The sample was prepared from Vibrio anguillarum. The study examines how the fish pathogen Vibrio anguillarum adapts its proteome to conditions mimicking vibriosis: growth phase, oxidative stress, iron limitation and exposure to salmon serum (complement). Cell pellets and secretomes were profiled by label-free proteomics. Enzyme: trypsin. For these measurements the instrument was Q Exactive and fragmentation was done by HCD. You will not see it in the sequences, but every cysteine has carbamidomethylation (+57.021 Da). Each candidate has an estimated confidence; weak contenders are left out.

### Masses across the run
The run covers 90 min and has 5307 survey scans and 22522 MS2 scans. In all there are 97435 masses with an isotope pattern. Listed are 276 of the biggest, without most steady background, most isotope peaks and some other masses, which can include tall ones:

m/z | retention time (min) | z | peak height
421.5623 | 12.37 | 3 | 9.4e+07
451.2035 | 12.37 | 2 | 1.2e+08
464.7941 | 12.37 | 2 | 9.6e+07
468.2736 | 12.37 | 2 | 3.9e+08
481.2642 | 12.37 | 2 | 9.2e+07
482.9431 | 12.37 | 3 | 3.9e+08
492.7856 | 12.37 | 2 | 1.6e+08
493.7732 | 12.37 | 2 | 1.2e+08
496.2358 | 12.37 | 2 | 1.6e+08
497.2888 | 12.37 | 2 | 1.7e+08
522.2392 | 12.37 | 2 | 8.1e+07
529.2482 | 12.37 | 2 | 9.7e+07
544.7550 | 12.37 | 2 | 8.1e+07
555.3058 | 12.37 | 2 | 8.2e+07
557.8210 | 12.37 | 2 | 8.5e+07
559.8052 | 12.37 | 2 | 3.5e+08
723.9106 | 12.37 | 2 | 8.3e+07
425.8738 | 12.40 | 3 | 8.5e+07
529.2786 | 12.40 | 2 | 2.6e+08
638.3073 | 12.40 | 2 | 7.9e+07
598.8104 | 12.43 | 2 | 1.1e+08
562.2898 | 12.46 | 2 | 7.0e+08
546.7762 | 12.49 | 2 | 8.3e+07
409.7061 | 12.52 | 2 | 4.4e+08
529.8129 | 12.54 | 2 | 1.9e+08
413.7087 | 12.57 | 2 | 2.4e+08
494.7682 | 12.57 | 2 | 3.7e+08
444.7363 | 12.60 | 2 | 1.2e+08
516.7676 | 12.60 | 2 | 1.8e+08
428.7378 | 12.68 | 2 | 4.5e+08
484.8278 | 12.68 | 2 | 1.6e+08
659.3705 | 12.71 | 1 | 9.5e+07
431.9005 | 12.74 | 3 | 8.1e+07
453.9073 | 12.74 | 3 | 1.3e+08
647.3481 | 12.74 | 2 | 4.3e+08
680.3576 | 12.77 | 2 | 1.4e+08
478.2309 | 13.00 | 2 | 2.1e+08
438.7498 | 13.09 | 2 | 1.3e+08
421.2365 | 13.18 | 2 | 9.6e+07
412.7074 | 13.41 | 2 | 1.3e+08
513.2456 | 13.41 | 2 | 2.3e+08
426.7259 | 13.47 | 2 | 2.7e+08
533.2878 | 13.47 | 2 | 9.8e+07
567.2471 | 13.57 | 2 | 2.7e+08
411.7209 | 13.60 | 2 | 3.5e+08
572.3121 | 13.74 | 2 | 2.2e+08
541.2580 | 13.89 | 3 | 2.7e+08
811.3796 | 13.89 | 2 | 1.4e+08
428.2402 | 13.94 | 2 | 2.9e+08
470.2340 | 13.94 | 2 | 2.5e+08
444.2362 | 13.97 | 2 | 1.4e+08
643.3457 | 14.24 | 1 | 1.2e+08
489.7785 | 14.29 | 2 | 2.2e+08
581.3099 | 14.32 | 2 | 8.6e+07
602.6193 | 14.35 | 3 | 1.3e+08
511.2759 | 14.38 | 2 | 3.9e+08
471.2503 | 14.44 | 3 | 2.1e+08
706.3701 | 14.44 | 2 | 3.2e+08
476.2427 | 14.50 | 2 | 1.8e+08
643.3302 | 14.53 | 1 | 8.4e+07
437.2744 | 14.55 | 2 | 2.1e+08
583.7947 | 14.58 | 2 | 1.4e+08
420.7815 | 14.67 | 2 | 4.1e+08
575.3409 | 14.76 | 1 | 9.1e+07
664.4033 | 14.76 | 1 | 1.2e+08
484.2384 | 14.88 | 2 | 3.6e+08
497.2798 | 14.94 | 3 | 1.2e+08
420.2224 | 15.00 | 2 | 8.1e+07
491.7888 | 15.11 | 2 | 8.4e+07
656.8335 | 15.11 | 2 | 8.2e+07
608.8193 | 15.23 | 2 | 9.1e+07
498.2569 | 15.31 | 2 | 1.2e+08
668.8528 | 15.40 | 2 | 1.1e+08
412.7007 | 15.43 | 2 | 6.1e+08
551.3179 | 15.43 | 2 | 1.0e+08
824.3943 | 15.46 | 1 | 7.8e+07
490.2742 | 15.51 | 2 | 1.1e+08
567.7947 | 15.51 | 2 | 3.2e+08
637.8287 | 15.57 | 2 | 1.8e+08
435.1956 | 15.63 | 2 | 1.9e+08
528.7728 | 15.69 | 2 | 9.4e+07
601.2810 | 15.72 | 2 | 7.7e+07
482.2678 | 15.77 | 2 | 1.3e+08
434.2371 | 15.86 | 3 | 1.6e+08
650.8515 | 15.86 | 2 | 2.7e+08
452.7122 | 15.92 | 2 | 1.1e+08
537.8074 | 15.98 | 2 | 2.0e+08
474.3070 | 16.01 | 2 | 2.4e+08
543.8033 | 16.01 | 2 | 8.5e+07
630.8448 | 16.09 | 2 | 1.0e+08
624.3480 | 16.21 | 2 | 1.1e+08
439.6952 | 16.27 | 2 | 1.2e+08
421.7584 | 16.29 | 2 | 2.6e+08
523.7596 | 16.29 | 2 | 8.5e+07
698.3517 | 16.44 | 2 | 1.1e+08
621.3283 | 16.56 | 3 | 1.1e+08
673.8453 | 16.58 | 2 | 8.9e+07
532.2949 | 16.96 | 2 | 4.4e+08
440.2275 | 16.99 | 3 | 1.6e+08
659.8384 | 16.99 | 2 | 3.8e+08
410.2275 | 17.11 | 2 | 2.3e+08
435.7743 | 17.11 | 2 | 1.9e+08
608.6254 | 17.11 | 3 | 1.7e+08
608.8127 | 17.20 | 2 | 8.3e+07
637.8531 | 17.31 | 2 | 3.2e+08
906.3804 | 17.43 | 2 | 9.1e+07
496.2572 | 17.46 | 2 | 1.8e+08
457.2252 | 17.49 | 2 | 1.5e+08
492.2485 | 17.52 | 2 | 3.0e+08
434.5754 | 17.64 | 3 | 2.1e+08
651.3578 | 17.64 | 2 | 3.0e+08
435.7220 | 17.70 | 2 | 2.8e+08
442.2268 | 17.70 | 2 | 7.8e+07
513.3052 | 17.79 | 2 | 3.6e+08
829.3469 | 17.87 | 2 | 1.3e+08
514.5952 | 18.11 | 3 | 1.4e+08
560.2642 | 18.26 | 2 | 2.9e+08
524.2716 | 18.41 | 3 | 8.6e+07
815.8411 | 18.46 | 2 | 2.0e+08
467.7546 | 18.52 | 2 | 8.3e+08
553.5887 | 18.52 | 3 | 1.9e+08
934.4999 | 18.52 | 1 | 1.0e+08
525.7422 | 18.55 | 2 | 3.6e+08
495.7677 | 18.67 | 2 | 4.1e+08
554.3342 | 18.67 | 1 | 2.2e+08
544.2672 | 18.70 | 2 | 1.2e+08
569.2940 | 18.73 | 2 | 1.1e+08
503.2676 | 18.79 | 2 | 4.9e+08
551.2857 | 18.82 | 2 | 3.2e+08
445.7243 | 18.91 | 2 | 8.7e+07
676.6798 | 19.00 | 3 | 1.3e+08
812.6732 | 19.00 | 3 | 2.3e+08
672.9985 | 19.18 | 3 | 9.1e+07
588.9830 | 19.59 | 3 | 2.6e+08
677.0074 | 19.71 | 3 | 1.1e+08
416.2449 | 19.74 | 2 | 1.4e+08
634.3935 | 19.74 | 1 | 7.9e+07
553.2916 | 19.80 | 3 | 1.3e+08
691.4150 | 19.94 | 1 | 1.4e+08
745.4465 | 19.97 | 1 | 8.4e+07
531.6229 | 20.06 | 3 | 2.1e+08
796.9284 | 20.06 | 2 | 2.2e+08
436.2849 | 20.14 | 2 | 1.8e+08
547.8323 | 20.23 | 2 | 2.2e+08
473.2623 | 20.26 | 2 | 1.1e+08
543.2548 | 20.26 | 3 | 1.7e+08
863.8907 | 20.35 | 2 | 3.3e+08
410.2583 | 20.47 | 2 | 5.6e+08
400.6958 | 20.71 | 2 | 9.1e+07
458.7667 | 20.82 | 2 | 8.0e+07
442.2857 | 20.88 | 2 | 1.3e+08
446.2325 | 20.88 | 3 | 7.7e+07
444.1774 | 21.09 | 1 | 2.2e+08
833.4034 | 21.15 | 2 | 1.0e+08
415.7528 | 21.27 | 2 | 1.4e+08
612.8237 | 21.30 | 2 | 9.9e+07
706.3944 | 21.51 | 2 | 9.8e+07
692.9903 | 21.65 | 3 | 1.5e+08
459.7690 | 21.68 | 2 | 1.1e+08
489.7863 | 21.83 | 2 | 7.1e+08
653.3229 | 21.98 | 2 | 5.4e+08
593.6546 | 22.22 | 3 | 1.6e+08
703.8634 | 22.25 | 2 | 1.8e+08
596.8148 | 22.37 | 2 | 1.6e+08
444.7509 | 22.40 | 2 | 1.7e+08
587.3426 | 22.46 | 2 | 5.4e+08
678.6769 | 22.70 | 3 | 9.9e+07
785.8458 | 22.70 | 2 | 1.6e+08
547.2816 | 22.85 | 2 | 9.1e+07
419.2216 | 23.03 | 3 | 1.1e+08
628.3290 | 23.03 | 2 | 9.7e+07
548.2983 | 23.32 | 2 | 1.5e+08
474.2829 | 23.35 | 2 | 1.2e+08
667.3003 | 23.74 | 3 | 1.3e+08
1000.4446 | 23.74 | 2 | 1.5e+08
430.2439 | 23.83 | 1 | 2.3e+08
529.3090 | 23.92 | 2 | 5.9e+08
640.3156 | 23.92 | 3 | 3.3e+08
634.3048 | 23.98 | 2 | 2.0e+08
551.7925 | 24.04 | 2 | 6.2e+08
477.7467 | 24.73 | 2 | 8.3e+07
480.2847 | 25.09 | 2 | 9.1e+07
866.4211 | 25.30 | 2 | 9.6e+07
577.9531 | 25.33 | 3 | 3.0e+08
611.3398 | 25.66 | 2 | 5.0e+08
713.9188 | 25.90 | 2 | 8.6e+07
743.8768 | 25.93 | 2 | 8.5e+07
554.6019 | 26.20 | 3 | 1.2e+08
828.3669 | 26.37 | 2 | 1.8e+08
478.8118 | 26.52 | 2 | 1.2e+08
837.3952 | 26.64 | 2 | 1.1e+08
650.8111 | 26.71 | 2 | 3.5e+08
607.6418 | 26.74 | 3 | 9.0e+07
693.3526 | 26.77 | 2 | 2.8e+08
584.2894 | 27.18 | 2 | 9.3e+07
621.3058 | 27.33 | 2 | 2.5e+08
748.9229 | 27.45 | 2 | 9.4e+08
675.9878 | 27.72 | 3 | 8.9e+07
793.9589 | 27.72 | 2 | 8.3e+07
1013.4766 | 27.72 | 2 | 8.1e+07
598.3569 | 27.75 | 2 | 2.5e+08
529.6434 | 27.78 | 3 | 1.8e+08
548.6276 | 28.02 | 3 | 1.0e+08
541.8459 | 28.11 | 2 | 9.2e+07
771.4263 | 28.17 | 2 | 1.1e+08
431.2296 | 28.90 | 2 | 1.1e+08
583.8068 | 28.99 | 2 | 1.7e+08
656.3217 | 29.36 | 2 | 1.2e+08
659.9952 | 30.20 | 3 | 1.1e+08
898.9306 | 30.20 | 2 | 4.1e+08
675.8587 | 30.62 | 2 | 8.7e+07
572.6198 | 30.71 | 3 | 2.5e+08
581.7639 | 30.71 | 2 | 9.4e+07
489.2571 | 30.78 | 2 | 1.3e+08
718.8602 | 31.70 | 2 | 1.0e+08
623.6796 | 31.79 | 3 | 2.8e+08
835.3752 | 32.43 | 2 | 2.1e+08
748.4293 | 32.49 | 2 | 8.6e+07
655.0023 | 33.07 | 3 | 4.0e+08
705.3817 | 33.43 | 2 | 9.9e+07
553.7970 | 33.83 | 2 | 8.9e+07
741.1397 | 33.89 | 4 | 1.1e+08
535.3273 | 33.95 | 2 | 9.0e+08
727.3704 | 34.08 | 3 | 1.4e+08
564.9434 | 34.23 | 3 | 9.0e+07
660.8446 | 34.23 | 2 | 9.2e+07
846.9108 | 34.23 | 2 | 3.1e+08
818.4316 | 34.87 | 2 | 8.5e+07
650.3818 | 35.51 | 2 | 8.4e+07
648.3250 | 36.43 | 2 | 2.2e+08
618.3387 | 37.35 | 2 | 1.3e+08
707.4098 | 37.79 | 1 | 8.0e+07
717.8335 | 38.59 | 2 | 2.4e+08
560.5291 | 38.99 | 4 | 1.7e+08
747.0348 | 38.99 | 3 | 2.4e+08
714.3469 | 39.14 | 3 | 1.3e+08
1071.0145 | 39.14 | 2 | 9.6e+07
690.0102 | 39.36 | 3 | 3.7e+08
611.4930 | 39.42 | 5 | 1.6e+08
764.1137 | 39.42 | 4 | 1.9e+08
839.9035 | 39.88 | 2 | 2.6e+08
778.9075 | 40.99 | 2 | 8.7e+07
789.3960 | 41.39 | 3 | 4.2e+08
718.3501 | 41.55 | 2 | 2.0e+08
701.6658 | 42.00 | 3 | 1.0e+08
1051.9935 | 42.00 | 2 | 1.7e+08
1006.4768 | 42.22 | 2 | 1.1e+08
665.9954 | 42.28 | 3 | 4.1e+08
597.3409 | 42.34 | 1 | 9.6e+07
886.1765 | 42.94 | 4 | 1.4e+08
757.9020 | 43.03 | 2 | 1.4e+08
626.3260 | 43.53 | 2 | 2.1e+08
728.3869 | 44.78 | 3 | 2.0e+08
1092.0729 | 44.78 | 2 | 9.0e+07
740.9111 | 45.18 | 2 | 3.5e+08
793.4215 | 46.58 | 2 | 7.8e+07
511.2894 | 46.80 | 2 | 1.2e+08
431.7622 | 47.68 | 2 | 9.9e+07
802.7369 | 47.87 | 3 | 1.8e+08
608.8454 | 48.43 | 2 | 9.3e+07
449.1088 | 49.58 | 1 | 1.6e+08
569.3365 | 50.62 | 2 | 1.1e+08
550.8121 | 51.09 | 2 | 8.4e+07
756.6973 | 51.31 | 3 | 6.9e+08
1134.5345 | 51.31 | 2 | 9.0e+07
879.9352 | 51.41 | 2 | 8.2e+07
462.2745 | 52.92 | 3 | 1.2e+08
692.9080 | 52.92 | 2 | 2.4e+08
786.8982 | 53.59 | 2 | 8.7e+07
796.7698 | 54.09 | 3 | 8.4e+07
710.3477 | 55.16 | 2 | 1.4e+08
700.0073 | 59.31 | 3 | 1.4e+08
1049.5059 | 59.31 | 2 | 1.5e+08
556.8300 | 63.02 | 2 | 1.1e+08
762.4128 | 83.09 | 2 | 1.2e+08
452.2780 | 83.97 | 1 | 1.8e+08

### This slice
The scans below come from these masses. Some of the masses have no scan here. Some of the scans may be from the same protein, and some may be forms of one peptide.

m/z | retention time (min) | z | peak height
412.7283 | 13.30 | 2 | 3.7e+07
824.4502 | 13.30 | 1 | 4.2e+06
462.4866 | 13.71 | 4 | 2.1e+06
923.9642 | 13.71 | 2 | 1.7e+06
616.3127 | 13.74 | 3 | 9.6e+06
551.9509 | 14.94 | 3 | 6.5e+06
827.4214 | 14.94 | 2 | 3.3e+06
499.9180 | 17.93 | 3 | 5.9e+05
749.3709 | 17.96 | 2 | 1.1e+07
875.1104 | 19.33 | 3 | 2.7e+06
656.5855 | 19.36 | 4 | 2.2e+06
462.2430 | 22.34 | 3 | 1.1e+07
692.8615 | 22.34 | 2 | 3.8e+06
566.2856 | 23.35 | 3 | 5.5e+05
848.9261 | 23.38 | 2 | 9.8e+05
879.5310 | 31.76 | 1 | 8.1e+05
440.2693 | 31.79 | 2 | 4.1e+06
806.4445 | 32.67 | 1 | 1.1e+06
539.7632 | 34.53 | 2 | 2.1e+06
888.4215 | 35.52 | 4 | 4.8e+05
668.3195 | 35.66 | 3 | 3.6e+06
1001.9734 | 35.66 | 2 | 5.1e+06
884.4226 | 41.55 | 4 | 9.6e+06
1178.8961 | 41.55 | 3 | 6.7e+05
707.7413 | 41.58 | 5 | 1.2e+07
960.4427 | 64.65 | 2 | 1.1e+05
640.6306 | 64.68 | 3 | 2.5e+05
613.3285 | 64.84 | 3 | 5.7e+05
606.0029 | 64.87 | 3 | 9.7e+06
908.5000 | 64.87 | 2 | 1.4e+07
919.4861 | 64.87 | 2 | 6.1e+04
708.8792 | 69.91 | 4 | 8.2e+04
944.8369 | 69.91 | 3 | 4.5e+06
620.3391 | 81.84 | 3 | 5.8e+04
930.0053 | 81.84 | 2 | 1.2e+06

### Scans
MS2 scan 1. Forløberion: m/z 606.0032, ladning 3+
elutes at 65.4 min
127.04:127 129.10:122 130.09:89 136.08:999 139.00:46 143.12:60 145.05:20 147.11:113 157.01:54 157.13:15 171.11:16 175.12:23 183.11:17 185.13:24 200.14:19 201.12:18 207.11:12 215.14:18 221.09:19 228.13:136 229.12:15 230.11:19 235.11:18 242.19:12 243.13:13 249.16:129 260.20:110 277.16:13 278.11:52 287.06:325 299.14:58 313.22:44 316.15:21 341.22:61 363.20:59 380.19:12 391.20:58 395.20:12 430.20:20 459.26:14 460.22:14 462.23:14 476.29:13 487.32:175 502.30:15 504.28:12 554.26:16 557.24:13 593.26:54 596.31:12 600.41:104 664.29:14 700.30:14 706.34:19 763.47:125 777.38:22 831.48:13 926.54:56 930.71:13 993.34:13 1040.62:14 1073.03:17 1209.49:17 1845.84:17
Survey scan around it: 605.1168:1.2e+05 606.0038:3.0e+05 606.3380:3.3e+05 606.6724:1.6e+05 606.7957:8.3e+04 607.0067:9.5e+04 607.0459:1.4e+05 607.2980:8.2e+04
Peptide: YGGLSDLALYYIGGIIK - 99%
Interpreted peaks:
147.11 y1
260.20 y2
487.32 y5
600.41 y6
763.47 y7
926.54 y8
221.09 b2
278.11 b3
391.20 b4
593.26 b6
706.34 b7
777.38 b8
129.10 y1-H2O
130.09 y1-NH3
242.19 y2-H2O
460.22 b5-H2O
363.20 a4
143.12 internal-GL-CO
157.13 internal-LA-CO
171.11 internal-GL
183.11 internal-LS-H2O
185.13 internal-LA
201.12 internal-LS
228.13 internal-GGL
229.12 internal-DL
249.16 internal-LY-CO
277.16 internal-LY
316.15 internal-LSD
341.22 internal-IGGI
136.08 Imm-Y

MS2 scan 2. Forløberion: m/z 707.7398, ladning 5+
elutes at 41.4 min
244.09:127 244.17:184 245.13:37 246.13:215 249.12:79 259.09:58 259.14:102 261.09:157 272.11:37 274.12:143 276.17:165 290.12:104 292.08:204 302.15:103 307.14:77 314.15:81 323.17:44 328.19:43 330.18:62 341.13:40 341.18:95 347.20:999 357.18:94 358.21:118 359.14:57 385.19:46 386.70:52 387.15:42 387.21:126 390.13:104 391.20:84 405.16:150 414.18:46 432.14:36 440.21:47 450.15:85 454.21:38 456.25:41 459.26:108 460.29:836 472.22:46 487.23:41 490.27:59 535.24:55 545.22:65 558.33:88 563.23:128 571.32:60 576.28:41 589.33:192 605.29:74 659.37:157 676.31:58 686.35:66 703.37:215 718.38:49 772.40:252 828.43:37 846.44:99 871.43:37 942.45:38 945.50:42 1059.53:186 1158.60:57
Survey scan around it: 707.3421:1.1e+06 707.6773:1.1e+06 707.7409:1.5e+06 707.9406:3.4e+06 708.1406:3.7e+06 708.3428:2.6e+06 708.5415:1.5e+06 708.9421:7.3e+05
Peptide: SAMCLIMEEMGLVVEAHHHEVATAGQNEIATR - 90%
Interpreted peaks:
276.17 y2
347.20 y3
460.29 y4
589.33 y5
703.37 y6
290.12 b3
450.15 b4
563.23 b5
676.31 b6
259.14 y2-NH3
330.18 y3-NH3
571.32 y5-H2O
686.35 y6-NH3
871.43 y8-NH3
272.11 b3-H2O
432.14 b4-H2O
545.22 b5-H2O
535.24 a5
244.09 internal-NE
245.13 internal-IM
246.13 internal-CL-CO
259.09 internal-EE
261.09 internal-ME
274.12 internal-CL
292.08 internal-MC
302.15 internal-MGL
328.19 internal-VVE
357.18 internal-NEI
387.21 internal-CLI
390.13 internal-MEE
405.16 internal-MCL

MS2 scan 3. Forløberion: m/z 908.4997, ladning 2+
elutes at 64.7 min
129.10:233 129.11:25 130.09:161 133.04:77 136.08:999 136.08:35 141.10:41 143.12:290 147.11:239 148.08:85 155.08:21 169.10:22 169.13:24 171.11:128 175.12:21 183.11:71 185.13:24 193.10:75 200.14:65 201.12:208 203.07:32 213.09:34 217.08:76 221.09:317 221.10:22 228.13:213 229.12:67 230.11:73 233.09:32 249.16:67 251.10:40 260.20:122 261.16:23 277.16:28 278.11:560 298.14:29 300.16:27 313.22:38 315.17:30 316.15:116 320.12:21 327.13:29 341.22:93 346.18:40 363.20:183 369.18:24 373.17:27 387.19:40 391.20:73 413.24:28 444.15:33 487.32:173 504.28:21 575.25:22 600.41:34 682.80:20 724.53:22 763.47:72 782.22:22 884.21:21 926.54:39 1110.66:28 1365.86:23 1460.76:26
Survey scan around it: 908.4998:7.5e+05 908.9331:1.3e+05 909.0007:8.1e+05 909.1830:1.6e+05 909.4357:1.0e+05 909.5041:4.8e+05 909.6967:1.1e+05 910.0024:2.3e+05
Same neutral mass as scan 1, at another charge. Shared peaks include that scan's b3, b4, y1, y2, y5, y6, y7 and y8.
Peptide: YGGLSDLALYYIGGIIK - 99%
Interpreted peaks:
147.11 y1
260.20 y2
487.32 y5
600.41 y6
763.47 y7
926.54 y8
1110.66 y10
221.09 b2
278.11 b3
391.20 b4
129.10 y1-H2O
130.09 y1-NH3
575.25 b6-H2O
193.10 a2
363.20 a4
143.12 internal-GL-CO
171.11 internal-GL
183.11 internal-LS-H2O
185.13 internal-LA
201.12 internal-LS
203.07 internal-SD
228.13 internal-GGL
229.12 internal-DL
249.16 internal-LY-CO
277.16 internal-LY
298.14 internal-LSD-H2O
300.16 internal-DLA
315.17 internal-GGLS
316.15 internal-LSD
327.13 internal-YY
341.22 internal-IGGI
373.17 internal-GLSD
387.19 internal-SDLA
413.24 internal-DLAL
136.08 Imm-Y

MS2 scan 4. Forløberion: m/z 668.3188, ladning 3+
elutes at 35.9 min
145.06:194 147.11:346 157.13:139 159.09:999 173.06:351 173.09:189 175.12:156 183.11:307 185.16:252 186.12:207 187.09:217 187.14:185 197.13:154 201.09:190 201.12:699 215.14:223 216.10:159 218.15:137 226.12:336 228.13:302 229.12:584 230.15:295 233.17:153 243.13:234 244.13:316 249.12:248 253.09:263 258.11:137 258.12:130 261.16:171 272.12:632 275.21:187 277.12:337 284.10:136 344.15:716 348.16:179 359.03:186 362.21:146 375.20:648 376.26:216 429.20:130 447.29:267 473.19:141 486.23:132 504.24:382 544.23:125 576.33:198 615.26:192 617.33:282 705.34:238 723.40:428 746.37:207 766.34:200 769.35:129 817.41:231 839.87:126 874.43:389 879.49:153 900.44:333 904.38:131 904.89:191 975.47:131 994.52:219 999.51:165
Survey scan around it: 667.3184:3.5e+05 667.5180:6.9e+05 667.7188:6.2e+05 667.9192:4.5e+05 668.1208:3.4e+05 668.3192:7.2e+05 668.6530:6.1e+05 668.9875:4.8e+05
Peptide: IDDIEAAWNTGAEIEGGNK - 99%
Interpreted peaks:
147.11 y1
261.16 y2
375.20 y4
504.24 y5
617.33 y6
746.37 y7
817.41 y8
874.43 y9
975.47 y10
229.12 b2
344.15 b3
244.13 y2-NH3
486.23 y5-H2O
201.12 a2
258.11 internal-GAE
272.12 internal-EAA
429.20 internal-DIEA
473.19 internal-DDIE
159.09 Imm-W

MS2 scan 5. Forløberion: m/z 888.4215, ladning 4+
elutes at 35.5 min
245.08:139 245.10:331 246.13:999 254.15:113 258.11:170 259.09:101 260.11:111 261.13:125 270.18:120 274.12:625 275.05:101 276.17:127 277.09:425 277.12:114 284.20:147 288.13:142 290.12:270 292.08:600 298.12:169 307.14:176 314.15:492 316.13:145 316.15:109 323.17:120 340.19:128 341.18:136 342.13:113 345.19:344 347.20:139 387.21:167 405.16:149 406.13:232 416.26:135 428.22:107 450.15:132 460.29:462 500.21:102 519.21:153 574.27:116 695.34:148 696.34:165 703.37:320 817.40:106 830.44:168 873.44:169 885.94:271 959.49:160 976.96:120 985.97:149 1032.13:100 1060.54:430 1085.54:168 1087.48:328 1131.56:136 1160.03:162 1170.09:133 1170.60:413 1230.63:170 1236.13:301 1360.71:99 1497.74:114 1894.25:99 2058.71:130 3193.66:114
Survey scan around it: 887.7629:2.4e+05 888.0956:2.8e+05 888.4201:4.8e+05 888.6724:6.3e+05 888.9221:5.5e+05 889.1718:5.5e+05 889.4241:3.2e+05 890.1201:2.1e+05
Relative to scan 2, this peptide measures about 15.99 Da heavier. Recurring here: scan 2's b3, b4, y2, y3, y4 and y6.
Peptide: SAMCLIM(+15.99)EEMGLVVEAHHHEVATAGQNEIATR - 55%; SAMCLIMEEM(+15.99)GLVVEAHHHEVATAGQNEIATR - 35%
The peaks do not settle the modification site.
Interpreted peaks under the best match:
276.17 y2
347.20 y3
460.29 y4
703.37 y6
959.49 y9
1060.54 y10
1131.56 y11
1230.63 y12
817.40 y15²⁺
885.94 y16²⁺
985.97 y18²⁺
1170.09 y22²⁺
290.12 b3
450.15 b4
976.96 y18-H2O²⁺
1087.48 b19-H2O²⁺
270.18 internal-GLV
387.21 internal-CLI
405.16 internal-MCL
406.13 internal-M(+15.99)EE
519.21 internal-IM(+15.99)EE

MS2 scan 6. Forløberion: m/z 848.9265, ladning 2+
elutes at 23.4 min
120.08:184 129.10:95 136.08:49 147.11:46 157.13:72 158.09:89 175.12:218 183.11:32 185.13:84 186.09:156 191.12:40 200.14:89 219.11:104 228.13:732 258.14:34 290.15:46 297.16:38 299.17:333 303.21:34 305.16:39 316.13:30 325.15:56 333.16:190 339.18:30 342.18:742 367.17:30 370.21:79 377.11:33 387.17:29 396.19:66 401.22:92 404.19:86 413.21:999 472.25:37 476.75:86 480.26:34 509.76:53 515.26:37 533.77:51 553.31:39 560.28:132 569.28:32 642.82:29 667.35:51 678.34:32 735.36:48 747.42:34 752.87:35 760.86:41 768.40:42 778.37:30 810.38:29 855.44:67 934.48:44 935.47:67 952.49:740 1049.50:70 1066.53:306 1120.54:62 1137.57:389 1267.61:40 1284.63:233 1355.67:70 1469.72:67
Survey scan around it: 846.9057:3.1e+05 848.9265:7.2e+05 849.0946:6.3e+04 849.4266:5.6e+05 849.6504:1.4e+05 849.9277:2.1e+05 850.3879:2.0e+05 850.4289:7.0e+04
Peptide: (+43.01)-AINAFANPSTNSYKR - 90%
Interpreted peaks:
175.12 y1
303.21 y2
553.31 y4
667.35 y5
768.40 y6
855.44 y7
952.49 y8
476.75 y8²⁺
1066.53 y9
533.77 y9²⁺
1137.57 y10
569.28 y10²⁺
1284.63 y11
642.82 y11²⁺
1355.67 y12
678.34 y12²⁺
1469.72 y13
735.36 y13²⁺
228.13 b2
342.18 b3
413.21 b4
560.28 b5
158.09 y1-NH3
934.48 y8-H2O
935.47 y8-NH3
1049.50 y9-NH3
1120.54 y10-NH3
1267.61 y11-NH3
325.15 b3-NH3
396.19 b4-NH3
752.87 b14-H2O²⁺
200.14 a2
186.09 internal-NA
191.12 internal-AF-CO
219.11 internal-AF
290.15 internal-AFA
299.17 internal-INA
333.16 internal-NAF
404.19 internal-NAFA
120.08 Imm-F
136.08 Imm-Y

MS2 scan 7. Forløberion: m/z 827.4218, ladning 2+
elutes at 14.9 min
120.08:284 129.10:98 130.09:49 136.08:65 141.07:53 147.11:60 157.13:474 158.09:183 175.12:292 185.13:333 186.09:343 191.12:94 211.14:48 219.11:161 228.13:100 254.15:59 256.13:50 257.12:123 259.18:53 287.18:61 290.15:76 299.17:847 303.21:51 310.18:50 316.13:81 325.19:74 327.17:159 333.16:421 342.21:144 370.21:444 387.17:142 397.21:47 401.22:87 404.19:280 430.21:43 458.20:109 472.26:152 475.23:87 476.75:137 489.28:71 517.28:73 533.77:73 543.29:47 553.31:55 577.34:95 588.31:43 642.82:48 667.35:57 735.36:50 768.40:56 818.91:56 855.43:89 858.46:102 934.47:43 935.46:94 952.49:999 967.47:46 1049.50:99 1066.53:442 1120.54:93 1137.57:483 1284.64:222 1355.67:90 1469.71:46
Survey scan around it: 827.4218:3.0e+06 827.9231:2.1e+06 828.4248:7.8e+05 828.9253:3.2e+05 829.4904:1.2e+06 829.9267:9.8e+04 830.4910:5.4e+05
Compared with scan 6, the neutral mass is about 43.01 Da lighter. The peaks in common include scan 6's y9, y9²⁺, y10, y11, y11²⁺, y12, y13 and y13²⁺. Moved by the same mass: scan 6's b2 to 185.13, b3 to 299.17, b4 to 370.21, b5 to 517.28.
Peptide: AINAFANPSTNSYKR - 99%
Interpreted peaks:
175.12 y1
303.21 y2
553.31 y4
667.35 y5
768.40 y6
855.43 y7
952.49 y8
476.75 y8²⁺
1066.53 y9
533.77 y9²⁺
1137.57 y10
1284.64 y11
642.82 y11²⁺
1355.67 y12
1469.71 y13
735.36 y13²⁺
185.13 b2
299.17 b3
370.21 b4
517.28 b5
588.31 b6
158.09 y1-NH3
934.47 y8-H2O
935.46 y8-NH3
1049.50 y9-NH3
1120.54 y10-NH3
157.13 a2
342.21 a4
489.28 a5
818.91 precursor-NH3²⁺
186.09 internal-NA
191.12 internal-AF-CO
219.11 internal-AF
228.13 internal-IN
290.15 internal-AFA
333.16 internal-NAF
404.19 internal-NAFA
430.21 internal-FANP
120.08 Imm-F
136.08 Imm-Y

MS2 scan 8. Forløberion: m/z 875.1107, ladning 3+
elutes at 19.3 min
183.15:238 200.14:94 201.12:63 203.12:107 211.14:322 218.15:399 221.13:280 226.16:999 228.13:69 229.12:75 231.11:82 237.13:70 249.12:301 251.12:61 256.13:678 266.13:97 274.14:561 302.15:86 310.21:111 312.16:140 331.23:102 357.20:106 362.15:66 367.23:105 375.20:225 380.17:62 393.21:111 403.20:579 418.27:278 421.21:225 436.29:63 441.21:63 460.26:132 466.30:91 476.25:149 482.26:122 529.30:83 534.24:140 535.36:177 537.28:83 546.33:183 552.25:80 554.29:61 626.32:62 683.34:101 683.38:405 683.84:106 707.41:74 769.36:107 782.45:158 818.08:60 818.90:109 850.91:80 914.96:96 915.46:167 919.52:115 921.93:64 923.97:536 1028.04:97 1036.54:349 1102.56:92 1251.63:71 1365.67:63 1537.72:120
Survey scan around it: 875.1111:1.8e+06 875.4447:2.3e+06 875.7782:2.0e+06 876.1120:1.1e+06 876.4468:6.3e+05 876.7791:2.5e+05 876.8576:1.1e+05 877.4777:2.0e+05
Peptide: TATFMPKPLVGDNGSGMHVHQSLAK - 99%
Interpreted peaks:
218.15 y2
331.23 y3
418.27 y4
546.33 y5
683.38 y6
782.45 y7
919.52 y8
460.26 y8²⁺
554.29 y10²⁺
1251.63 y12
626.32 y12²⁺
1365.67 y13
683.34 y13²⁺
1537.72 y15
769.36 y15²⁺
818.90 y16²⁺
923.97 y18²⁺
1036.54 y20²⁺
274.14 b3
421.21 b4
552.25 b5
200.14 y2-H2O
201.12 y2-NH3
529.30 y5-NH3
914.96 y18-H2O²⁺
915.46 y18-NH3²⁺
1028.04 y20-NH3²⁺
256.13 b3-H2O
403.20 b4-H2O
534.24 b5-H2O
393.21 a4
183.15 internal-PL-CO
211.14 internal-PL
221.13 internal-TF-CO
226.16 internal-PK
231.11 internal-TF-H2O
237.13 internal-HV
249.12 internal-TF
266.13 internal-HQ
310.21 internal-PLV
357.20 internal-MPK
362.15 internal-TFM-H2O
367.23 internal-PLVG
380.17 internal-TFM
436.29 internal-PKPL
482.26 internal-PLVGD
535.36 internal-PKPLV
683.84 y13²⁺ M+1

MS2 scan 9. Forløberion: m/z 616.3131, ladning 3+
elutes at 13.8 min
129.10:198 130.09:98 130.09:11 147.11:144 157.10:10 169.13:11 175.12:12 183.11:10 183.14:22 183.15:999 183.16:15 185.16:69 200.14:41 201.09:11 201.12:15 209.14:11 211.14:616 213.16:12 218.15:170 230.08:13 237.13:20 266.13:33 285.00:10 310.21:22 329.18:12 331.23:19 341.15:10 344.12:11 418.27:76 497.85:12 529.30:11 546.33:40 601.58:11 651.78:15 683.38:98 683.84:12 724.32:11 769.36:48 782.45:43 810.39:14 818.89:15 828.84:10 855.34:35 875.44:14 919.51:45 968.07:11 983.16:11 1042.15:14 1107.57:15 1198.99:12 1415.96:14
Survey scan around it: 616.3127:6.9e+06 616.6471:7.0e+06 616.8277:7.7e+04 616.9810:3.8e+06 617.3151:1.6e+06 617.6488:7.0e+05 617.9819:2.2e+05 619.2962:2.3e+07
Against scan 8, the neutral mass is about 776.39 Da lighter. The peaks in common include that scan's y3, y4, y5, y6, y7, y8, y15²⁺ and y16²⁺.
Peptide: PLVGDNGSGMHVHQSLAK - 99%
Interpreted peaks:
147.11 y1
218.15 y2
331.23 y3
418.27 y4
546.33 y5
683.38 y6
782.45 y7
919.51 y8
1107.57 y10
769.36 y15²⁺
818.89 y16²⁺
875.44 y17²⁺
211.14 b2
310.21 b3
129.10 y1-H2O
130.09 y1-NH3
200.14 y2-H2O
201.12 y2-NH3
529.30 y5-NH3
810.39 y16-NH3²⁺
183.15 a2
157.10 internal-VG
185.16 internal-LV-CO
209.14 internal-HV-CO
213.16 internal-LV
230.08 internal-DN
237.13 internal-HV
266.13 internal-HQ
329.18 internal-QSL
344.12 internal-GDNG

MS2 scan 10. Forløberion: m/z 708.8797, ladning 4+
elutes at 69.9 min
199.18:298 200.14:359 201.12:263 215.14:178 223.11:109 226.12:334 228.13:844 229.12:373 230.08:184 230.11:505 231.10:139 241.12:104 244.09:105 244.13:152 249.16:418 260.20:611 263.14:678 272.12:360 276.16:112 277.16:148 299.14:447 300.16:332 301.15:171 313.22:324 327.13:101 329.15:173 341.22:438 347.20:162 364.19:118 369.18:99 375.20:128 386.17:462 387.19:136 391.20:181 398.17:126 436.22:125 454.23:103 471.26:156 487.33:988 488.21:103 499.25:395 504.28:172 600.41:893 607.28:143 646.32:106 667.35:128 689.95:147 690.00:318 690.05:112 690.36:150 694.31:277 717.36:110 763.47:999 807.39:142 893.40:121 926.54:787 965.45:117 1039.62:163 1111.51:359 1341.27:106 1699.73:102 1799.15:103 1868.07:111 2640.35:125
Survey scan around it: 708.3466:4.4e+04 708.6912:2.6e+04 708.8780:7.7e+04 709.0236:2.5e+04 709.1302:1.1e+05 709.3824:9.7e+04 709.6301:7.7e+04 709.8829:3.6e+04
Against scan 1, this peptide measures about 1016.50 Da heavier. Recurring here: scan 1's y2, y5, y6, y7 and y8.
Peptide: DGVNLFAGDKYGGLSDLALYYIGGIIK - 90%
Interpreted peaks:
260.20 y2
487.33 y5
600.41 y6
763.47 y7
926.54 y8
1039.62 y9
272.12 b3
386.17 b4
499.25 b5
646.32 b6
717.36 b7
244.13 a3
471.26 a5
228.13 internal-GGL
244.09 internal-AGD
300.16 internal-DLA
301.15 internal-GDK
341.22 internal-IGGI
375.20 internal-NLF
387.19 internal-SDLA
391.20 internal-YGGL

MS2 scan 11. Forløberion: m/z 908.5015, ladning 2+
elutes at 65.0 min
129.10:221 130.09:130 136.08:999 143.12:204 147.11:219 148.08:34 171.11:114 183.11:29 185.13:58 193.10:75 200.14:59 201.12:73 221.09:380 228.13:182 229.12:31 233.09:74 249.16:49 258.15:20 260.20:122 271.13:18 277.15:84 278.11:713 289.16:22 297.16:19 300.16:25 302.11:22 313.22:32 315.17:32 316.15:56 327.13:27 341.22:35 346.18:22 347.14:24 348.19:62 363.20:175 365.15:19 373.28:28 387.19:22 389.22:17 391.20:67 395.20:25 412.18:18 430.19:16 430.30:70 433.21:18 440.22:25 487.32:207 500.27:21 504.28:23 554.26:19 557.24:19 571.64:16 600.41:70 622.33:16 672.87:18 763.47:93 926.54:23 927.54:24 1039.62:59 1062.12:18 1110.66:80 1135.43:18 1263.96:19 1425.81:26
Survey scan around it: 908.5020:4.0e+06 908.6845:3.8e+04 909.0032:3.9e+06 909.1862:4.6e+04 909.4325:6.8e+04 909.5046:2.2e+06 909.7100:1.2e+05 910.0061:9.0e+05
The same neutral mass as scan 1, at another charge and at about the same time. Shared peaks include that scan's b3, b4, y1, y2, y5, y6, y7 and y8.
Peptide: YGGLSDLALYYIGGIIK - 99%
Interpreted peaks:
147.11 y1
260.20 y2
373.28 y3
430.30 y4
487.32 y5
600.41 y6
763.47 y7
926.54 y8
1039.62 y9
1110.66 y10
1425.81 y13
221.09 b2
278.11 b3
391.20 b4
129.10 y1-H2O
130.09 y1-NH3
193.10 a2
363.20 a4
143.12 internal-GL-CO
171.11 internal-GL
183.11 internal-LS-H2O
185.13 internal-LA
201.12 internal-LS
228.13 internal-GGL
229.12 internal-DL
249.16 internal-LY-CO
258.15 internal-GLS
277.15 internal-LY
300.16 internal-DLA
315.17 internal-GGLS
316.15 internal-LSD
327.13 internal-YY
341.22 internal-IGGI
348.19 internal-ALY
387.19 internal-SDLA
440.22 internal-LYY
136.08 Imm-Y
927.54 y8 M+1

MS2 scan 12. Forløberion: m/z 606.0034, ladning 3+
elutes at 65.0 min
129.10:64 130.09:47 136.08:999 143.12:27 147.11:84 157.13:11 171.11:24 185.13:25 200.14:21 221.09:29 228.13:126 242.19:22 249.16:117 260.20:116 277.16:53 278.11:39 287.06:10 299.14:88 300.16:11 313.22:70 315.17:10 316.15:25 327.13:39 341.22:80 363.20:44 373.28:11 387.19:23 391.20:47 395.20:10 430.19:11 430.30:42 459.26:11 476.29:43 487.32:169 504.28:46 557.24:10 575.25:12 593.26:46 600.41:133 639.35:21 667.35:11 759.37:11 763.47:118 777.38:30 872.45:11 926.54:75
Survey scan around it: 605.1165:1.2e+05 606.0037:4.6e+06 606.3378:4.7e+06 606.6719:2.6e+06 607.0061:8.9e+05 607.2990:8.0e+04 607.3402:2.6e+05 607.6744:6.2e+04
The same neutral mass as scan 11, at another charge and at about the same time. The peaks in common include scan 11's y1, y2, y3, y4, y5, y6, y7 and y8.
Peptide: YGGLSDLALYYIGGIIK - 99%
Interpreted peaks:
147.11 y1
260.20 y2
373.28 y3
430.30 y4
487.32 y5
600.41 y6
763.47 y7
926.54 y8
221.09 b2
278.11 b3
391.20 b4
593.26 b6
777.38 b8
129.10 y1-H2O
130.09 y1-NH3
242.19 y2-H2O
575.25 b6-H2O
759.37 b8-H2O
872.45 b9-H2O
363.20 a4
143.12 internal-GL-CO
157.13 internal-LA-CO
171.11 internal-GL
185.13 internal-LA
228.13 internal-GGL
249.16 internal-LY-CO
277.16 internal-LY
299.14 internal-YY-CO
300.16 internal-DLA
315.17 internal-GGLS
316.15 internal-LSD
327.13 internal-YY
341.22 internal-IGGI
387.19 internal-SDLA
136.08 Imm-Y

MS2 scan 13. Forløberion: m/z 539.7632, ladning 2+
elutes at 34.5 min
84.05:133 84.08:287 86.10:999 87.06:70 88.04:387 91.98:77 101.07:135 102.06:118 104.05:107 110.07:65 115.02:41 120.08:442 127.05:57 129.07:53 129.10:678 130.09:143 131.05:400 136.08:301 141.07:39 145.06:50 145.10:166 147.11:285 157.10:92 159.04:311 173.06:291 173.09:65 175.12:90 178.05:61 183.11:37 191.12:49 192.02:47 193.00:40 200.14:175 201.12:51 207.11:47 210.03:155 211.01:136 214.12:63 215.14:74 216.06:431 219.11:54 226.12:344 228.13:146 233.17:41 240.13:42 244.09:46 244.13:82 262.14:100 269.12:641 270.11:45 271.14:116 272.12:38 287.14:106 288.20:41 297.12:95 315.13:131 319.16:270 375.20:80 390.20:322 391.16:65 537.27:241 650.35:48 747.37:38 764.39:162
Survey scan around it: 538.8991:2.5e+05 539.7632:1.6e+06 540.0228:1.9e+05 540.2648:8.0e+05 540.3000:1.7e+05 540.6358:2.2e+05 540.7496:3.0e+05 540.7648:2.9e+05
Peptide: (+43.01)-DGVNLFAGDK - 85%
Interpreted peaks:
147.11 y1
262.14 y2
319.16 y3
390.20 y4
537.27 y5
650.35 y6
764.39 y7
159.04 b1
216.06 b2
315.13 b3
129.10 y1-H2O
130.09 y1-NH3
244.13 y2-H2O
747.37 y7-NH3
297.12 b3-H2O
131.05 a1
287.14 a3
101.07 internal-AG-CO
129.07 internal-AG
145.06 internal-GD-CO
157.10 internal-GV
173.06 internal-GD
191.12 internal-FA-CO
200.14 internal-NL-CO
214.12 internal-VN
219.11 internal-FA
228.13 internal-NL
244.09 internal-AGD
271.14 internal-GVN
375.20 internal-NLF
391.16 internal-FAGD
84.08 Imm-K-NH3
86.10 Imm-L/I
87.06 Imm-N
88.04 Imm-D
120.08 Imm-F

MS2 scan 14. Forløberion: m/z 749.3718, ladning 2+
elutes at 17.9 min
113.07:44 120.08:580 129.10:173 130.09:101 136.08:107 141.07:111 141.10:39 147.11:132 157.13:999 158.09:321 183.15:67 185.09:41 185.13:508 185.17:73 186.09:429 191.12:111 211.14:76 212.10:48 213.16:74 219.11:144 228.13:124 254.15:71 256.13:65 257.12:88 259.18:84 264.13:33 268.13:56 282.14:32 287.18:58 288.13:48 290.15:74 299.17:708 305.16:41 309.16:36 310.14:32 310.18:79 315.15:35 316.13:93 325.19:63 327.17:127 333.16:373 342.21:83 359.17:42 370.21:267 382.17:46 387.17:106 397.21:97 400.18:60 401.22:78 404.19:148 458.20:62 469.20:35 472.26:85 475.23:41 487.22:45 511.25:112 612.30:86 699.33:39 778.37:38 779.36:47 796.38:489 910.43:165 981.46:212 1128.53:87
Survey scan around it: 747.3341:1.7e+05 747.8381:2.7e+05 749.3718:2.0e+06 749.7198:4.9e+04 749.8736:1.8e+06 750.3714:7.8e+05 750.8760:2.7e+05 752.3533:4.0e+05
Compared with scan 7, the neutral mass is about 156.10 Da lighter. Recurring here: that scan's b2, b3 and b4. Moved by the same mass: scan 7's y2 to 147.11 (y1 here), y4 to 397.21 (y3 here), y5 to 511.25 (y4 here), y6 to 612.30 (y5 here), y7 to 699.33 (y6 here).
Peptide: AINAFANPSTNSYK - 99%
Interpreted peaks:
147.11 y1
310.18 y2
397.21 y3
511.25 y4
612.30 y5
699.33 y6
796.38 y7
910.43 y8
981.46 y9
1128.53 y10
185.13 b2
299.17 b3
370.21 b4
129.10 y1-H2O
130.09 y1-NH3
778.37 y7-H2O
779.36 y7-NH3
282.14 b3-NH3
157.13 a2
342.21 a4
158.09 internal-NA-CO
185.09 internal-PS
186.09 internal-NA
191.12 internal-AF-CO
212.10 internal-NP
219.11 internal-AF
228.13 internal-IN
290.15 internal-AFA
333.16 internal-NAF
400.18 internal-NPST
404.19 internal-NAFA
487.22 internal-PSTNS
120.08 Imm-F
136.08 Imm-Y

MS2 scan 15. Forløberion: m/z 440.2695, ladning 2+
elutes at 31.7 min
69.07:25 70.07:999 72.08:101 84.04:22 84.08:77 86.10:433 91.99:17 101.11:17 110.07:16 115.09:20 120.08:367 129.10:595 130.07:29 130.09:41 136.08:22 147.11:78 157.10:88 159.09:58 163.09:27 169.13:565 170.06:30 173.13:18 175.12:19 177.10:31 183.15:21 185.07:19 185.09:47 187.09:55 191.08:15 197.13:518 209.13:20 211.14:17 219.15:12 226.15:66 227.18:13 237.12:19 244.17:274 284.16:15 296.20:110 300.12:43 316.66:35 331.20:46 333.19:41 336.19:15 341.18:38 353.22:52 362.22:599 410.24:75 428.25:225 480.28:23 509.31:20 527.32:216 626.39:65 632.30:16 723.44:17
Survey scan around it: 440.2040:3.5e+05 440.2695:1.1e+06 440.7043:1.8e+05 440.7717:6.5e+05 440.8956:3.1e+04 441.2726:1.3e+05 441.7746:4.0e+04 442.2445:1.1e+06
Peptide: (+43.01)-IPVVPSPK - 90%
Interpreted peaks:
147.11 y1
244.17 y2
331.20 y3
428.25 y4
527.32 y5
626.39 y6
723.44 y7
362.22 y7²⁺
157.10 b1
353.22 b3
130.09 y1-NH3
410.24 y4-H2O
509.31 y5-H2O
129.10 a1
226.15 a2
169.13 internal-PV-CO
185.09 internal-PS
197.13 internal-PV
284.16 internal-VPS
296.20 internal-PVV
480.28 internal-PVVPS
70.07 Imm-P
72.08 Imm-V
84.08 Imm-K-NH3
86.10 Imm-L/I
101.11 Imm-K

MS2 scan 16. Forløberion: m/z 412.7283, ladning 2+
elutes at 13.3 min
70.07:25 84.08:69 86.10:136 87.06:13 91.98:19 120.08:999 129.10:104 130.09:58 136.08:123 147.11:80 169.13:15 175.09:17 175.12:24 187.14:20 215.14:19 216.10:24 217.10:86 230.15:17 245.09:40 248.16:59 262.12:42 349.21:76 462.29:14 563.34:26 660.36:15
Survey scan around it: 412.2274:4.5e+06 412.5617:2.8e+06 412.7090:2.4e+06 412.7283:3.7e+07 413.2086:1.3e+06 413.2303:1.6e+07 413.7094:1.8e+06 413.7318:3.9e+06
Peptide: FNTLTTK - 90%
Interpreted peaks:
147.11 y1
248.16 y2
349.21 y3
462.29 y4
563.34 y5
262.12 b2
129.10 y1-H2O
130.09 y1-NH3
230.15 y2-H2O
660.36 y6-NH3
245.09 b2-NH3
187.14 internal-TL-CO
215.14 internal-TL
216.10 internal-NT
84.08 Imm-K-NH3
86.10 Imm-L/I
87.06 Imm-N
120.08 Imm-F

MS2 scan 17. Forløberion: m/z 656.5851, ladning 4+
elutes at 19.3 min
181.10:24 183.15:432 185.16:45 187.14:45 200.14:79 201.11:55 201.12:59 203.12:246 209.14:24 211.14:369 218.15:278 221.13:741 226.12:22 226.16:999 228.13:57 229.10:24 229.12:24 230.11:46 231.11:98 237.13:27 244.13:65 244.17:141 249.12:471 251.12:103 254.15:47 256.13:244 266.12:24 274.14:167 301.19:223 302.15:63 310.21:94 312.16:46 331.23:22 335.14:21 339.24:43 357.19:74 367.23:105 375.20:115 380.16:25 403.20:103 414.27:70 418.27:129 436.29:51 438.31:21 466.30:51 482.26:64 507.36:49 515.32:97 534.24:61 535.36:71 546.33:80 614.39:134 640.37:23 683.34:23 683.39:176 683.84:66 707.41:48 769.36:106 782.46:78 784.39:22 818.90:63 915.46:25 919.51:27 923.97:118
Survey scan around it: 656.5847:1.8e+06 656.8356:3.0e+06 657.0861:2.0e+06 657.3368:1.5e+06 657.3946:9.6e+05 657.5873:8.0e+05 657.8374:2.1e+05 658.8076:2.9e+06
The same neutral mass as scan 8, in a different charge state and at about the same time. Shared peaks include that scan's y5, y6, y7, y8, y13²⁺, y15²⁺, y16²⁺ and y18²⁺.
Peptide: TATFMPKPLVGDNGSGMHVHQSLAK - 99%
Interpreted peaks:
218.15 y2
331.23 y3
418.27 y4
546.33 y5
683.39 y6
782.46 y7
919.51 y8
683.34 y13²⁺
769.36 y15²⁺
818.90 y16²⁺
923.97 y18²⁺
274.14 b3
200.14 y2-H2O
201.12 y2-NH3
915.46 y18-NH3²⁺
256.13 b3-H2O
403.20 b4-H2O
534.24 b5-H2O
310.21 internal-PLV
339.24 internal-KPL
357.19 internal-MPK
367.23 internal-PLVG
380.16 internal-TFM
436.29 internal-PKPL
438.31 internal-KPLV
482.26 internal-PLVGD
535.36 internal-PKPLV

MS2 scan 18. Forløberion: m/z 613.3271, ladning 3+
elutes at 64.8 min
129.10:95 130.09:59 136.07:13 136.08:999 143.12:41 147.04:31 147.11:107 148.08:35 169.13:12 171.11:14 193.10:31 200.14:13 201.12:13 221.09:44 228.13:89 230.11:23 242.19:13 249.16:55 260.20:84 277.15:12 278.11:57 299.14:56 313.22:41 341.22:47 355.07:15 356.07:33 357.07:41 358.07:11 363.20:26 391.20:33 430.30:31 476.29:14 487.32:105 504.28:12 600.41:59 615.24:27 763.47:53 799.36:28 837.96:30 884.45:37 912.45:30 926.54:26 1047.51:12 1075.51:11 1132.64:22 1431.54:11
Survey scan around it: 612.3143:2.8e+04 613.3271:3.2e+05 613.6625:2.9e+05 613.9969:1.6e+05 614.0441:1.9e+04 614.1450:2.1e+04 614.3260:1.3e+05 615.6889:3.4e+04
Against scan 11, the neutral mass is about 21.97 Da heavier. Recurring here: that scan's b4, y1, y2, y4, y5, y6, y7 and y8.
Peptide: YGGLSDLALYYIGGIIK with a sodium ion in place of a proton (+21.982 Da); the site is not settled - 90%
Interpreted peaks:
147.11 y1
260.20 y2
430.30 y4
487.32 y5
600.41 y6
763.47 y7
926.54 y8
837.96 y16²⁺
221.09 b2
278.11 b3
391.20 b4
615.24 b6
799.36 b8
912.45 b9
1075.51 b10
129.10 y1-H2O
130.09 y1-NH3
242.19 y2-H2O
193.10 a2
363.20 a4
884.45 a9
1047.51 a10
143.12 internal-GL-CO
171.11 internal-GL
201.12 internal-LS
228.13 internal-GGL
249.16 internal-LY-CO
277.15 internal-LY
341.22 internal-IGGI
136.08 Imm-Y

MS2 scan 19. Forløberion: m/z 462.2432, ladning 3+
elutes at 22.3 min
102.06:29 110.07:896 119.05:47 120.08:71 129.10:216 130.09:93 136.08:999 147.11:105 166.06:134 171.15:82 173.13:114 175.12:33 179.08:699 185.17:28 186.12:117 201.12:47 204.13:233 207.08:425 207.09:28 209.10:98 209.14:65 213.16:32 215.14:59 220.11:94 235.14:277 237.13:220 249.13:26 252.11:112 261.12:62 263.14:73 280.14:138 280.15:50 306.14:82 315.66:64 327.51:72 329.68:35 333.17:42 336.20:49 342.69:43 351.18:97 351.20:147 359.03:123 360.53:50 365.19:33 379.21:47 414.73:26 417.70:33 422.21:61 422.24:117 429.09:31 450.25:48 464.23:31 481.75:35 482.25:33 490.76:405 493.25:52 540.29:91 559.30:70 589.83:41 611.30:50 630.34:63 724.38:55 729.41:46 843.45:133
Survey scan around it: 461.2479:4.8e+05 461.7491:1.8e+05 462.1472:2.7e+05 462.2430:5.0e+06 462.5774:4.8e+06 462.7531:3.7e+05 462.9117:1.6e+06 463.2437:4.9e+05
Peptide: (+43.01)-YVVHNVAHAFGK - 90%
Interpreted peaks:
147.11 y1
204.13 y2
351.20 y3
422.24 y4
559.30 y5
280.15 y5²⁺
630.34 y6
729.41 y7
843.45 y8
490.76 y9²⁺
327.51 y9³⁺
540.29 y10²⁺
360.53 y10³⁺
589.83 y11²⁺
207.08 b1
306.14 b2
482.25 b8²⁺
129.10 y1-H2O
130.09 y1-NH3
186.12 y2-H2O
611.30 b11-NH3²⁺
179.08 a1
209.10 internal-AH
209.14 internal-VH-CO
237.13 internal-VH
252.11 internal-HN
280.14 internal-AHA
336.20 internal-VVH
351.18 internal-VHN
379.21 internal-VAHA
422.21 internal-HNVA
450.25 internal-VVHN
110.07 Imm-H
120.08 Imm-F
136.08 Imm-Y

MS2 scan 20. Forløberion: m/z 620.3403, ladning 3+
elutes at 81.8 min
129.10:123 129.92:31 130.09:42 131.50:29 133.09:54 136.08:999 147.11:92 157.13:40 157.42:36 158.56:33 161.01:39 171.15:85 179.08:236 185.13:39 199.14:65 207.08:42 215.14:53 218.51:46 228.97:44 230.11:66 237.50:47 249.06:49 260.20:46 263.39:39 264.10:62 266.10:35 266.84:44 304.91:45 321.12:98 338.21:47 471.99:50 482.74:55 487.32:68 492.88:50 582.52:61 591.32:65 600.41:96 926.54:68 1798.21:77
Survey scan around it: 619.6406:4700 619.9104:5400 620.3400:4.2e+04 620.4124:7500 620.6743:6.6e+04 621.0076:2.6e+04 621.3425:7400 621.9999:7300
Relative to scan 11, this peptide measures about 43.01 Da heavier. Recurring here: scan 11's y1, y2, y5, y6 and y8. Moved by the same mass: that scan's b2 to 264.10, b3 to 321.12.
Peptide: (+43.01)-YGGLSDLALYYIGGIIK - 85%
Interpreted peaks:
147.11 y1
260.20 y2
487.32 y5
600.41 y6
926.54 y8
207.08 b1
264.10 b2
321.12 b3
129.10 y1-H2O
130.09 y1-NH3
179.08 a1
157.13 internal-LA-CO
185.13 internal-LA
136.08 Imm-Y

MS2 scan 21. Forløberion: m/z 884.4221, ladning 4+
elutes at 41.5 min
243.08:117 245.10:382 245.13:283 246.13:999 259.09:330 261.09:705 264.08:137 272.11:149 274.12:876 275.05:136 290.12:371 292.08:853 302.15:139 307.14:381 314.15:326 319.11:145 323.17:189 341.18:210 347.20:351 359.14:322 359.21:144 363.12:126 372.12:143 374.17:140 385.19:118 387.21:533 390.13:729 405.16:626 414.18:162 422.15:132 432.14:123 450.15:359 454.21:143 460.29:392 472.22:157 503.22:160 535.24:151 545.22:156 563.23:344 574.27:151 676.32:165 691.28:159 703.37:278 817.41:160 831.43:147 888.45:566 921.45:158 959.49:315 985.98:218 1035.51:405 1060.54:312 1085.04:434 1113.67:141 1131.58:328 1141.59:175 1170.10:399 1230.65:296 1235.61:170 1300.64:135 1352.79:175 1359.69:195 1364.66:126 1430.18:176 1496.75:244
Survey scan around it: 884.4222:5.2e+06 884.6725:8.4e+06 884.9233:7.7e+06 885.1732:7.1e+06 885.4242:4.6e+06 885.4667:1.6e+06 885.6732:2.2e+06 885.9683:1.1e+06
Same neutral mass as scan 2, in a different charge state and at about the same time. Shared peaks include scan 2's b3, b4, b5, b6, y3, y4 and y6.
Peptide: SAMCLIMEEMGLVVEAHHHEVATAGQNEIATR - 99%
Interpreted peaks:
347.20 y3
460.29 y4
703.37 y6
831.43 y7
888.45 y8
959.49 y9
1060.54 y10
1131.58 y11
1230.65 y12
1359.69 y13
1496.75 y14
817.41 y15²⁺
921.45 y17²⁺
985.98 y18²⁺
1035.51 y19²⁺
1085.04 y20²⁺
1141.59 y21²⁺
1170.10 y22²⁺
1235.61 y23²⁺
1364.66 y25²⁺
1430.18 y26²⁺
290.12 b3
450.15 b4
563.23 b5
676.32 b6
272.11 b3-H2O
432.14 b4-H2O
545.22 b5-H2O
422.15 a4
535.24 a5
243.08 internal-ME-H2O
245.13 internal-IM
246.13 internal-CL-CO
259.09 internal-EE
261.09 internal-ME
264.08 internal-MC-CO
274.12 internal-CL
292.08 internal-MC
302.15 internal-MGL
363.12 internal-AMC
372.12 internal-MEE-H2O
374.17 internal-IME
387.21 internal-CLI
390.13 internal-MEE
405.16 internal-MCL
503.22 internal-IMEE

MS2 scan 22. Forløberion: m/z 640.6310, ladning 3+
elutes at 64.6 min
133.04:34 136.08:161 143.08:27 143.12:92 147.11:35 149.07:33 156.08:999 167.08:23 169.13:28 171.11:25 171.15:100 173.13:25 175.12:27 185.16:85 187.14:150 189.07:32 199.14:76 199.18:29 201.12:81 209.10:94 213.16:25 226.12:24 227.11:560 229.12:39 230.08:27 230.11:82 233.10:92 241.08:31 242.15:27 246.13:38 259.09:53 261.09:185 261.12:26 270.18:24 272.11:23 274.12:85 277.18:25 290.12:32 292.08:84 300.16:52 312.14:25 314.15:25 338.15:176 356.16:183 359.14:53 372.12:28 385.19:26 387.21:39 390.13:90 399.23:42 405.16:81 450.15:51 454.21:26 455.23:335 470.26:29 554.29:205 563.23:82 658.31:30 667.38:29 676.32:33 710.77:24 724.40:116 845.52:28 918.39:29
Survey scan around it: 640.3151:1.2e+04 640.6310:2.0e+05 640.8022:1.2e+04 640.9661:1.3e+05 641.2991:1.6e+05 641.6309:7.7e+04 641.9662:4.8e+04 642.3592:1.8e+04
Against scan 21, the neutral mass is about 1614.79 Da lighter. Shared peaks include that scan's b3, b4, b5 and b6.
Peptide: SAMCLIMEEMGLVVEAH - 99%
Interpreted peaks:
156.08 y1
227.11 y2
356.16 y3
455.23 y4
554.29 y5
667.38 y6
724.40 y7
290.12 b3
450.15 b4
563.23 b5
676.32 b6
209.10 y2-H2O
338.15 y3-H2O
272.11 b3-H2O
658.31 b6-H2O
918.39 b8-H2O
143.12 internal-GL-CO
171.11 internal-GL
171.15 internal-VV-CO
185.16 internal-LV-CO
189.07 internal-MG
199.14 internal-VV
201.12 internal-VE-CO
213.16 internal-LV
229.12 internal-VE
233.10 internal-ME-CO
241.08 internal-EE-H2O
246.13 internal-CL-CO
259.09 internal-EE
261.09 internal-ME
270.18 internal-GLV
274.12 internal-CL
292.08 internal-MC
300.16 internal-VEA
372.12 internal-MEE-H2O
387.21 internal-CLI
390.13 internal-MEE
399.23 internal-VVEA
405.16 internal-MCL
133.04 Imm-C(cam)

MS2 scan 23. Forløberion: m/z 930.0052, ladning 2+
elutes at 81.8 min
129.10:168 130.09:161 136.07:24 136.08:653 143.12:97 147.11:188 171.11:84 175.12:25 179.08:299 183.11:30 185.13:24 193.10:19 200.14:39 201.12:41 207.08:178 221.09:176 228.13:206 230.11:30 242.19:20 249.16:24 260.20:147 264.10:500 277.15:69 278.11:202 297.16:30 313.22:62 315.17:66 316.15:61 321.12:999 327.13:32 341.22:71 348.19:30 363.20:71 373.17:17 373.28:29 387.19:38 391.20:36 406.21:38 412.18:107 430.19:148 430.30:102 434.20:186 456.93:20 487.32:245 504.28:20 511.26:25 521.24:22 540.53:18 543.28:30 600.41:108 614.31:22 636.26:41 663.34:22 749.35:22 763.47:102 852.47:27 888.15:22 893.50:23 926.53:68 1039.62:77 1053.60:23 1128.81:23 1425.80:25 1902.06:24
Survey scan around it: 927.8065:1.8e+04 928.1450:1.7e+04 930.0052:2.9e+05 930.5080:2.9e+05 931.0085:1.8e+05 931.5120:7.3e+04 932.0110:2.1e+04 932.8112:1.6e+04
Same neutral mass as scan 20, in a different charge state and at about the same time. Shared peaks include that scan's b1, b2, b3, y1, y2, y5, y6 and y8.
Peptide: (+43.01)-YGGLSDLALYYIGGIIK - 90%
Interpreted peaks:
147.11 y1
260.20 y2
373.28 y3
430.30 y4
487.32 y5
600.41 y6
763.47 y7
926.53 y8
1039.62 y9
1425.80 y13
207.08 b1
264.10 b2
321.12 b3
434.20 b4
521.24 b5
636.26 b6
749.35 b7
129.10 y1-H2O
130.09 y1-NH3
242.19 y2-H2O
179.08 a1
406.21 a4
143.12 internal-GL-CO
171.11 internal-GL
183.11 internal-LS-H2O
185.13 internal-LA
201.12 internal-LS
228.13 internal-GGL
249.16 internal-LY-CO
277.15 internal-LY
315.17 internal-GGLS
316.15 internal-LSD
327.13 internal-YY
341.22 internal-IGGI
348.19 internal-ALY
373.17 internal-GLSD
387.19 internal-SDLA
391.20 internal-YIGG
511.26 internal-ALYY
136.08 Imm-Y

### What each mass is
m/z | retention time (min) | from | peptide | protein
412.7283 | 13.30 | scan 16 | FNTLTTK | Glutamine synthetase (A0AAW4AY73)
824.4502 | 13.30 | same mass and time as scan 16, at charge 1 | FNTLTTK | Glutamine synthetase (A0AAW4AY73)
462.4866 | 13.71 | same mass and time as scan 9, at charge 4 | PLVGDNGSGMHVHQSLAK | Glutamine synthetase (A0AAW4AY73)
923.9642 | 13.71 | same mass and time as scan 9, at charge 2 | PLVGDNGSGMHVHQSLAK | Glutamine synthetase (A0AAW4AY73)
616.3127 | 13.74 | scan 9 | PLVGDNGSGMHVHQSLAK | Glutamine synthetase (A0AAW4AY73)
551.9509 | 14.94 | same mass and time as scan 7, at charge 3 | AINAFANPSTNSYKR | Glutamine synthetase (A0AAW4AY73)
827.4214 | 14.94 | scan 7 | AINAFANPSTNSYKR | Glutamine synthetase (A0AAW4AY73)
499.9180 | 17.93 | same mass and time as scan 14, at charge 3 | AINAFANPSTNSYK | Glutamine synthetase (A0AAW4AY73)
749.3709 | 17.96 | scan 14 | AINAFANPSTNSYK | Glutamine synthetase (A0AAW4AY73)
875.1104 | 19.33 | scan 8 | TATFMPKPLVGDNGSGMHVHQSLAK | Glutamine synthetase (A0AAW4AY73)
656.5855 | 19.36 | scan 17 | TATFMPKPLVGDNGSGMHVHQSLAK | Glutamine synthetase (A0AAW4AY73)
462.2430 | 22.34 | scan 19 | (+43.01)-YVVHNVAHAFGK | Glutamine synthetase (A0AAW4AY73)
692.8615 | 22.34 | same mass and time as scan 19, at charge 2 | (+43.01)-YVVHNVAHAFGK | Glutamine synthetase (A0AAW4AY73)
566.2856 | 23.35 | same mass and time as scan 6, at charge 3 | (+43.01)-AINAFANPSTNSYKR | Glutamine synthetase (A0AAW4AY73)
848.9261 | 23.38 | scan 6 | (+43.01)-AINAFANPSTNSYKR | Glutamine synthetase (A0AAW4AY73)
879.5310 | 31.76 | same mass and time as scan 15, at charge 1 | (+43.01)-IPVVPSPK | Glutamine synthetase (A0AAW4AY73)
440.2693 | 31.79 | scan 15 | (+43.01)-IPVVPSPK | Glutamine synthetase (A0AAW4AY73)
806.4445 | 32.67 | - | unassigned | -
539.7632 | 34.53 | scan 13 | (+43.01)-DGVNLFAGDK | Glutamine synthetase (A0AAW4AY73)
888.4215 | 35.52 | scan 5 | SAMCLIM(+15.99)EEMGLVVEAHHHEVATAGQNEIATR (site uncertain) | Glutamine synthetase (A0AAW4AY73)
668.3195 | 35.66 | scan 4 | IDDIEAAWNTGAEIEGGNK | Glutamine synthetase (A0AAW4AY73)
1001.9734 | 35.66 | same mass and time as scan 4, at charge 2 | IDDIEAAWNTGAEIEGGNK | Glutamine synthetase (A0AAW4AY73)
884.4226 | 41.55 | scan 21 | SAMCLIMEEMGLVVEAHHHEVATAGQNEIATR | Glutamine synthetase (A0AAW4AY73)
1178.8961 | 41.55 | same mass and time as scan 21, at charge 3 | SAMCLIMEEMGLVVEAHHHEVATAGQNEIATR | Glutamine synthetase (A0AAW4AY73)
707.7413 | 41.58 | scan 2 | SAMCLIMEEMGLVVEAHHHEVATAGQNEIATR | Glutamine synthetase (A0AAW4AY73)
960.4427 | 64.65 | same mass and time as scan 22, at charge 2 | SAMCLIMEEMGLVVEAH | Glutamine synthetase (A0AAW4AY73)
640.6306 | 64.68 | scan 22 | SAMCLIMEEMGLVVEAH | Glutamine synthetase (A0AAW4AY73)
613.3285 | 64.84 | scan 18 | YGGLSDLALYYIGGIIK with a sodium ion in place of a proton (+21.982 Da) (unlocalised) | Glutamine synthetase (A0AAW4AY73)
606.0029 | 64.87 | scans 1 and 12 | YGGLSDLALYYIGGIIK | Glutamine synthetase (A0AAW4AY73)
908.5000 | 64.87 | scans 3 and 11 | YGGLSDLALYYIGGIIK | Glutamine synthetase (A0AAW4AY73)
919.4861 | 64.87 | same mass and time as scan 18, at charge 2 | YGGLSDLALYYIGGIIK with a sodium ion in place of a proton (+21.982 Da); the site is not settled | Glutamine synthetase (A0AAW4AY73)
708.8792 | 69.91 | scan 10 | DGVNLFAGDKYGGLSDLALYYIGGIIK | Glutamine synthetase (A0AAW4AY73)
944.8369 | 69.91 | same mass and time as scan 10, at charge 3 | DGVNLFAGDKYGGLSDLALYYIGGIIK | Glutamine synthetase (A0AAW4AY73)
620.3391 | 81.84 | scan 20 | (+43.01)-YGGLSDLALYYIGGIIK | Glutamine synthetase (A0AAW4AY73)
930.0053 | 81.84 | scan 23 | (+43.01)-YGGLSDLALYYIGGIIK | Glutamine synthetase (A0AAW4AY73)

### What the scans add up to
- Scans 1, 2, 3, 4, 5, 6, 7, 8, 9, 10, 11, 12, 13, 14, 15, 16, 17, 18, 19, 20, 21, 22 and 23: 13 peptides of Glutamine synthetase (EAY07_11775, A0AAW4AY73). These scans cover residues 152-170, 194-232, 241-304, 308-322 and 346-353 of its 469 residues.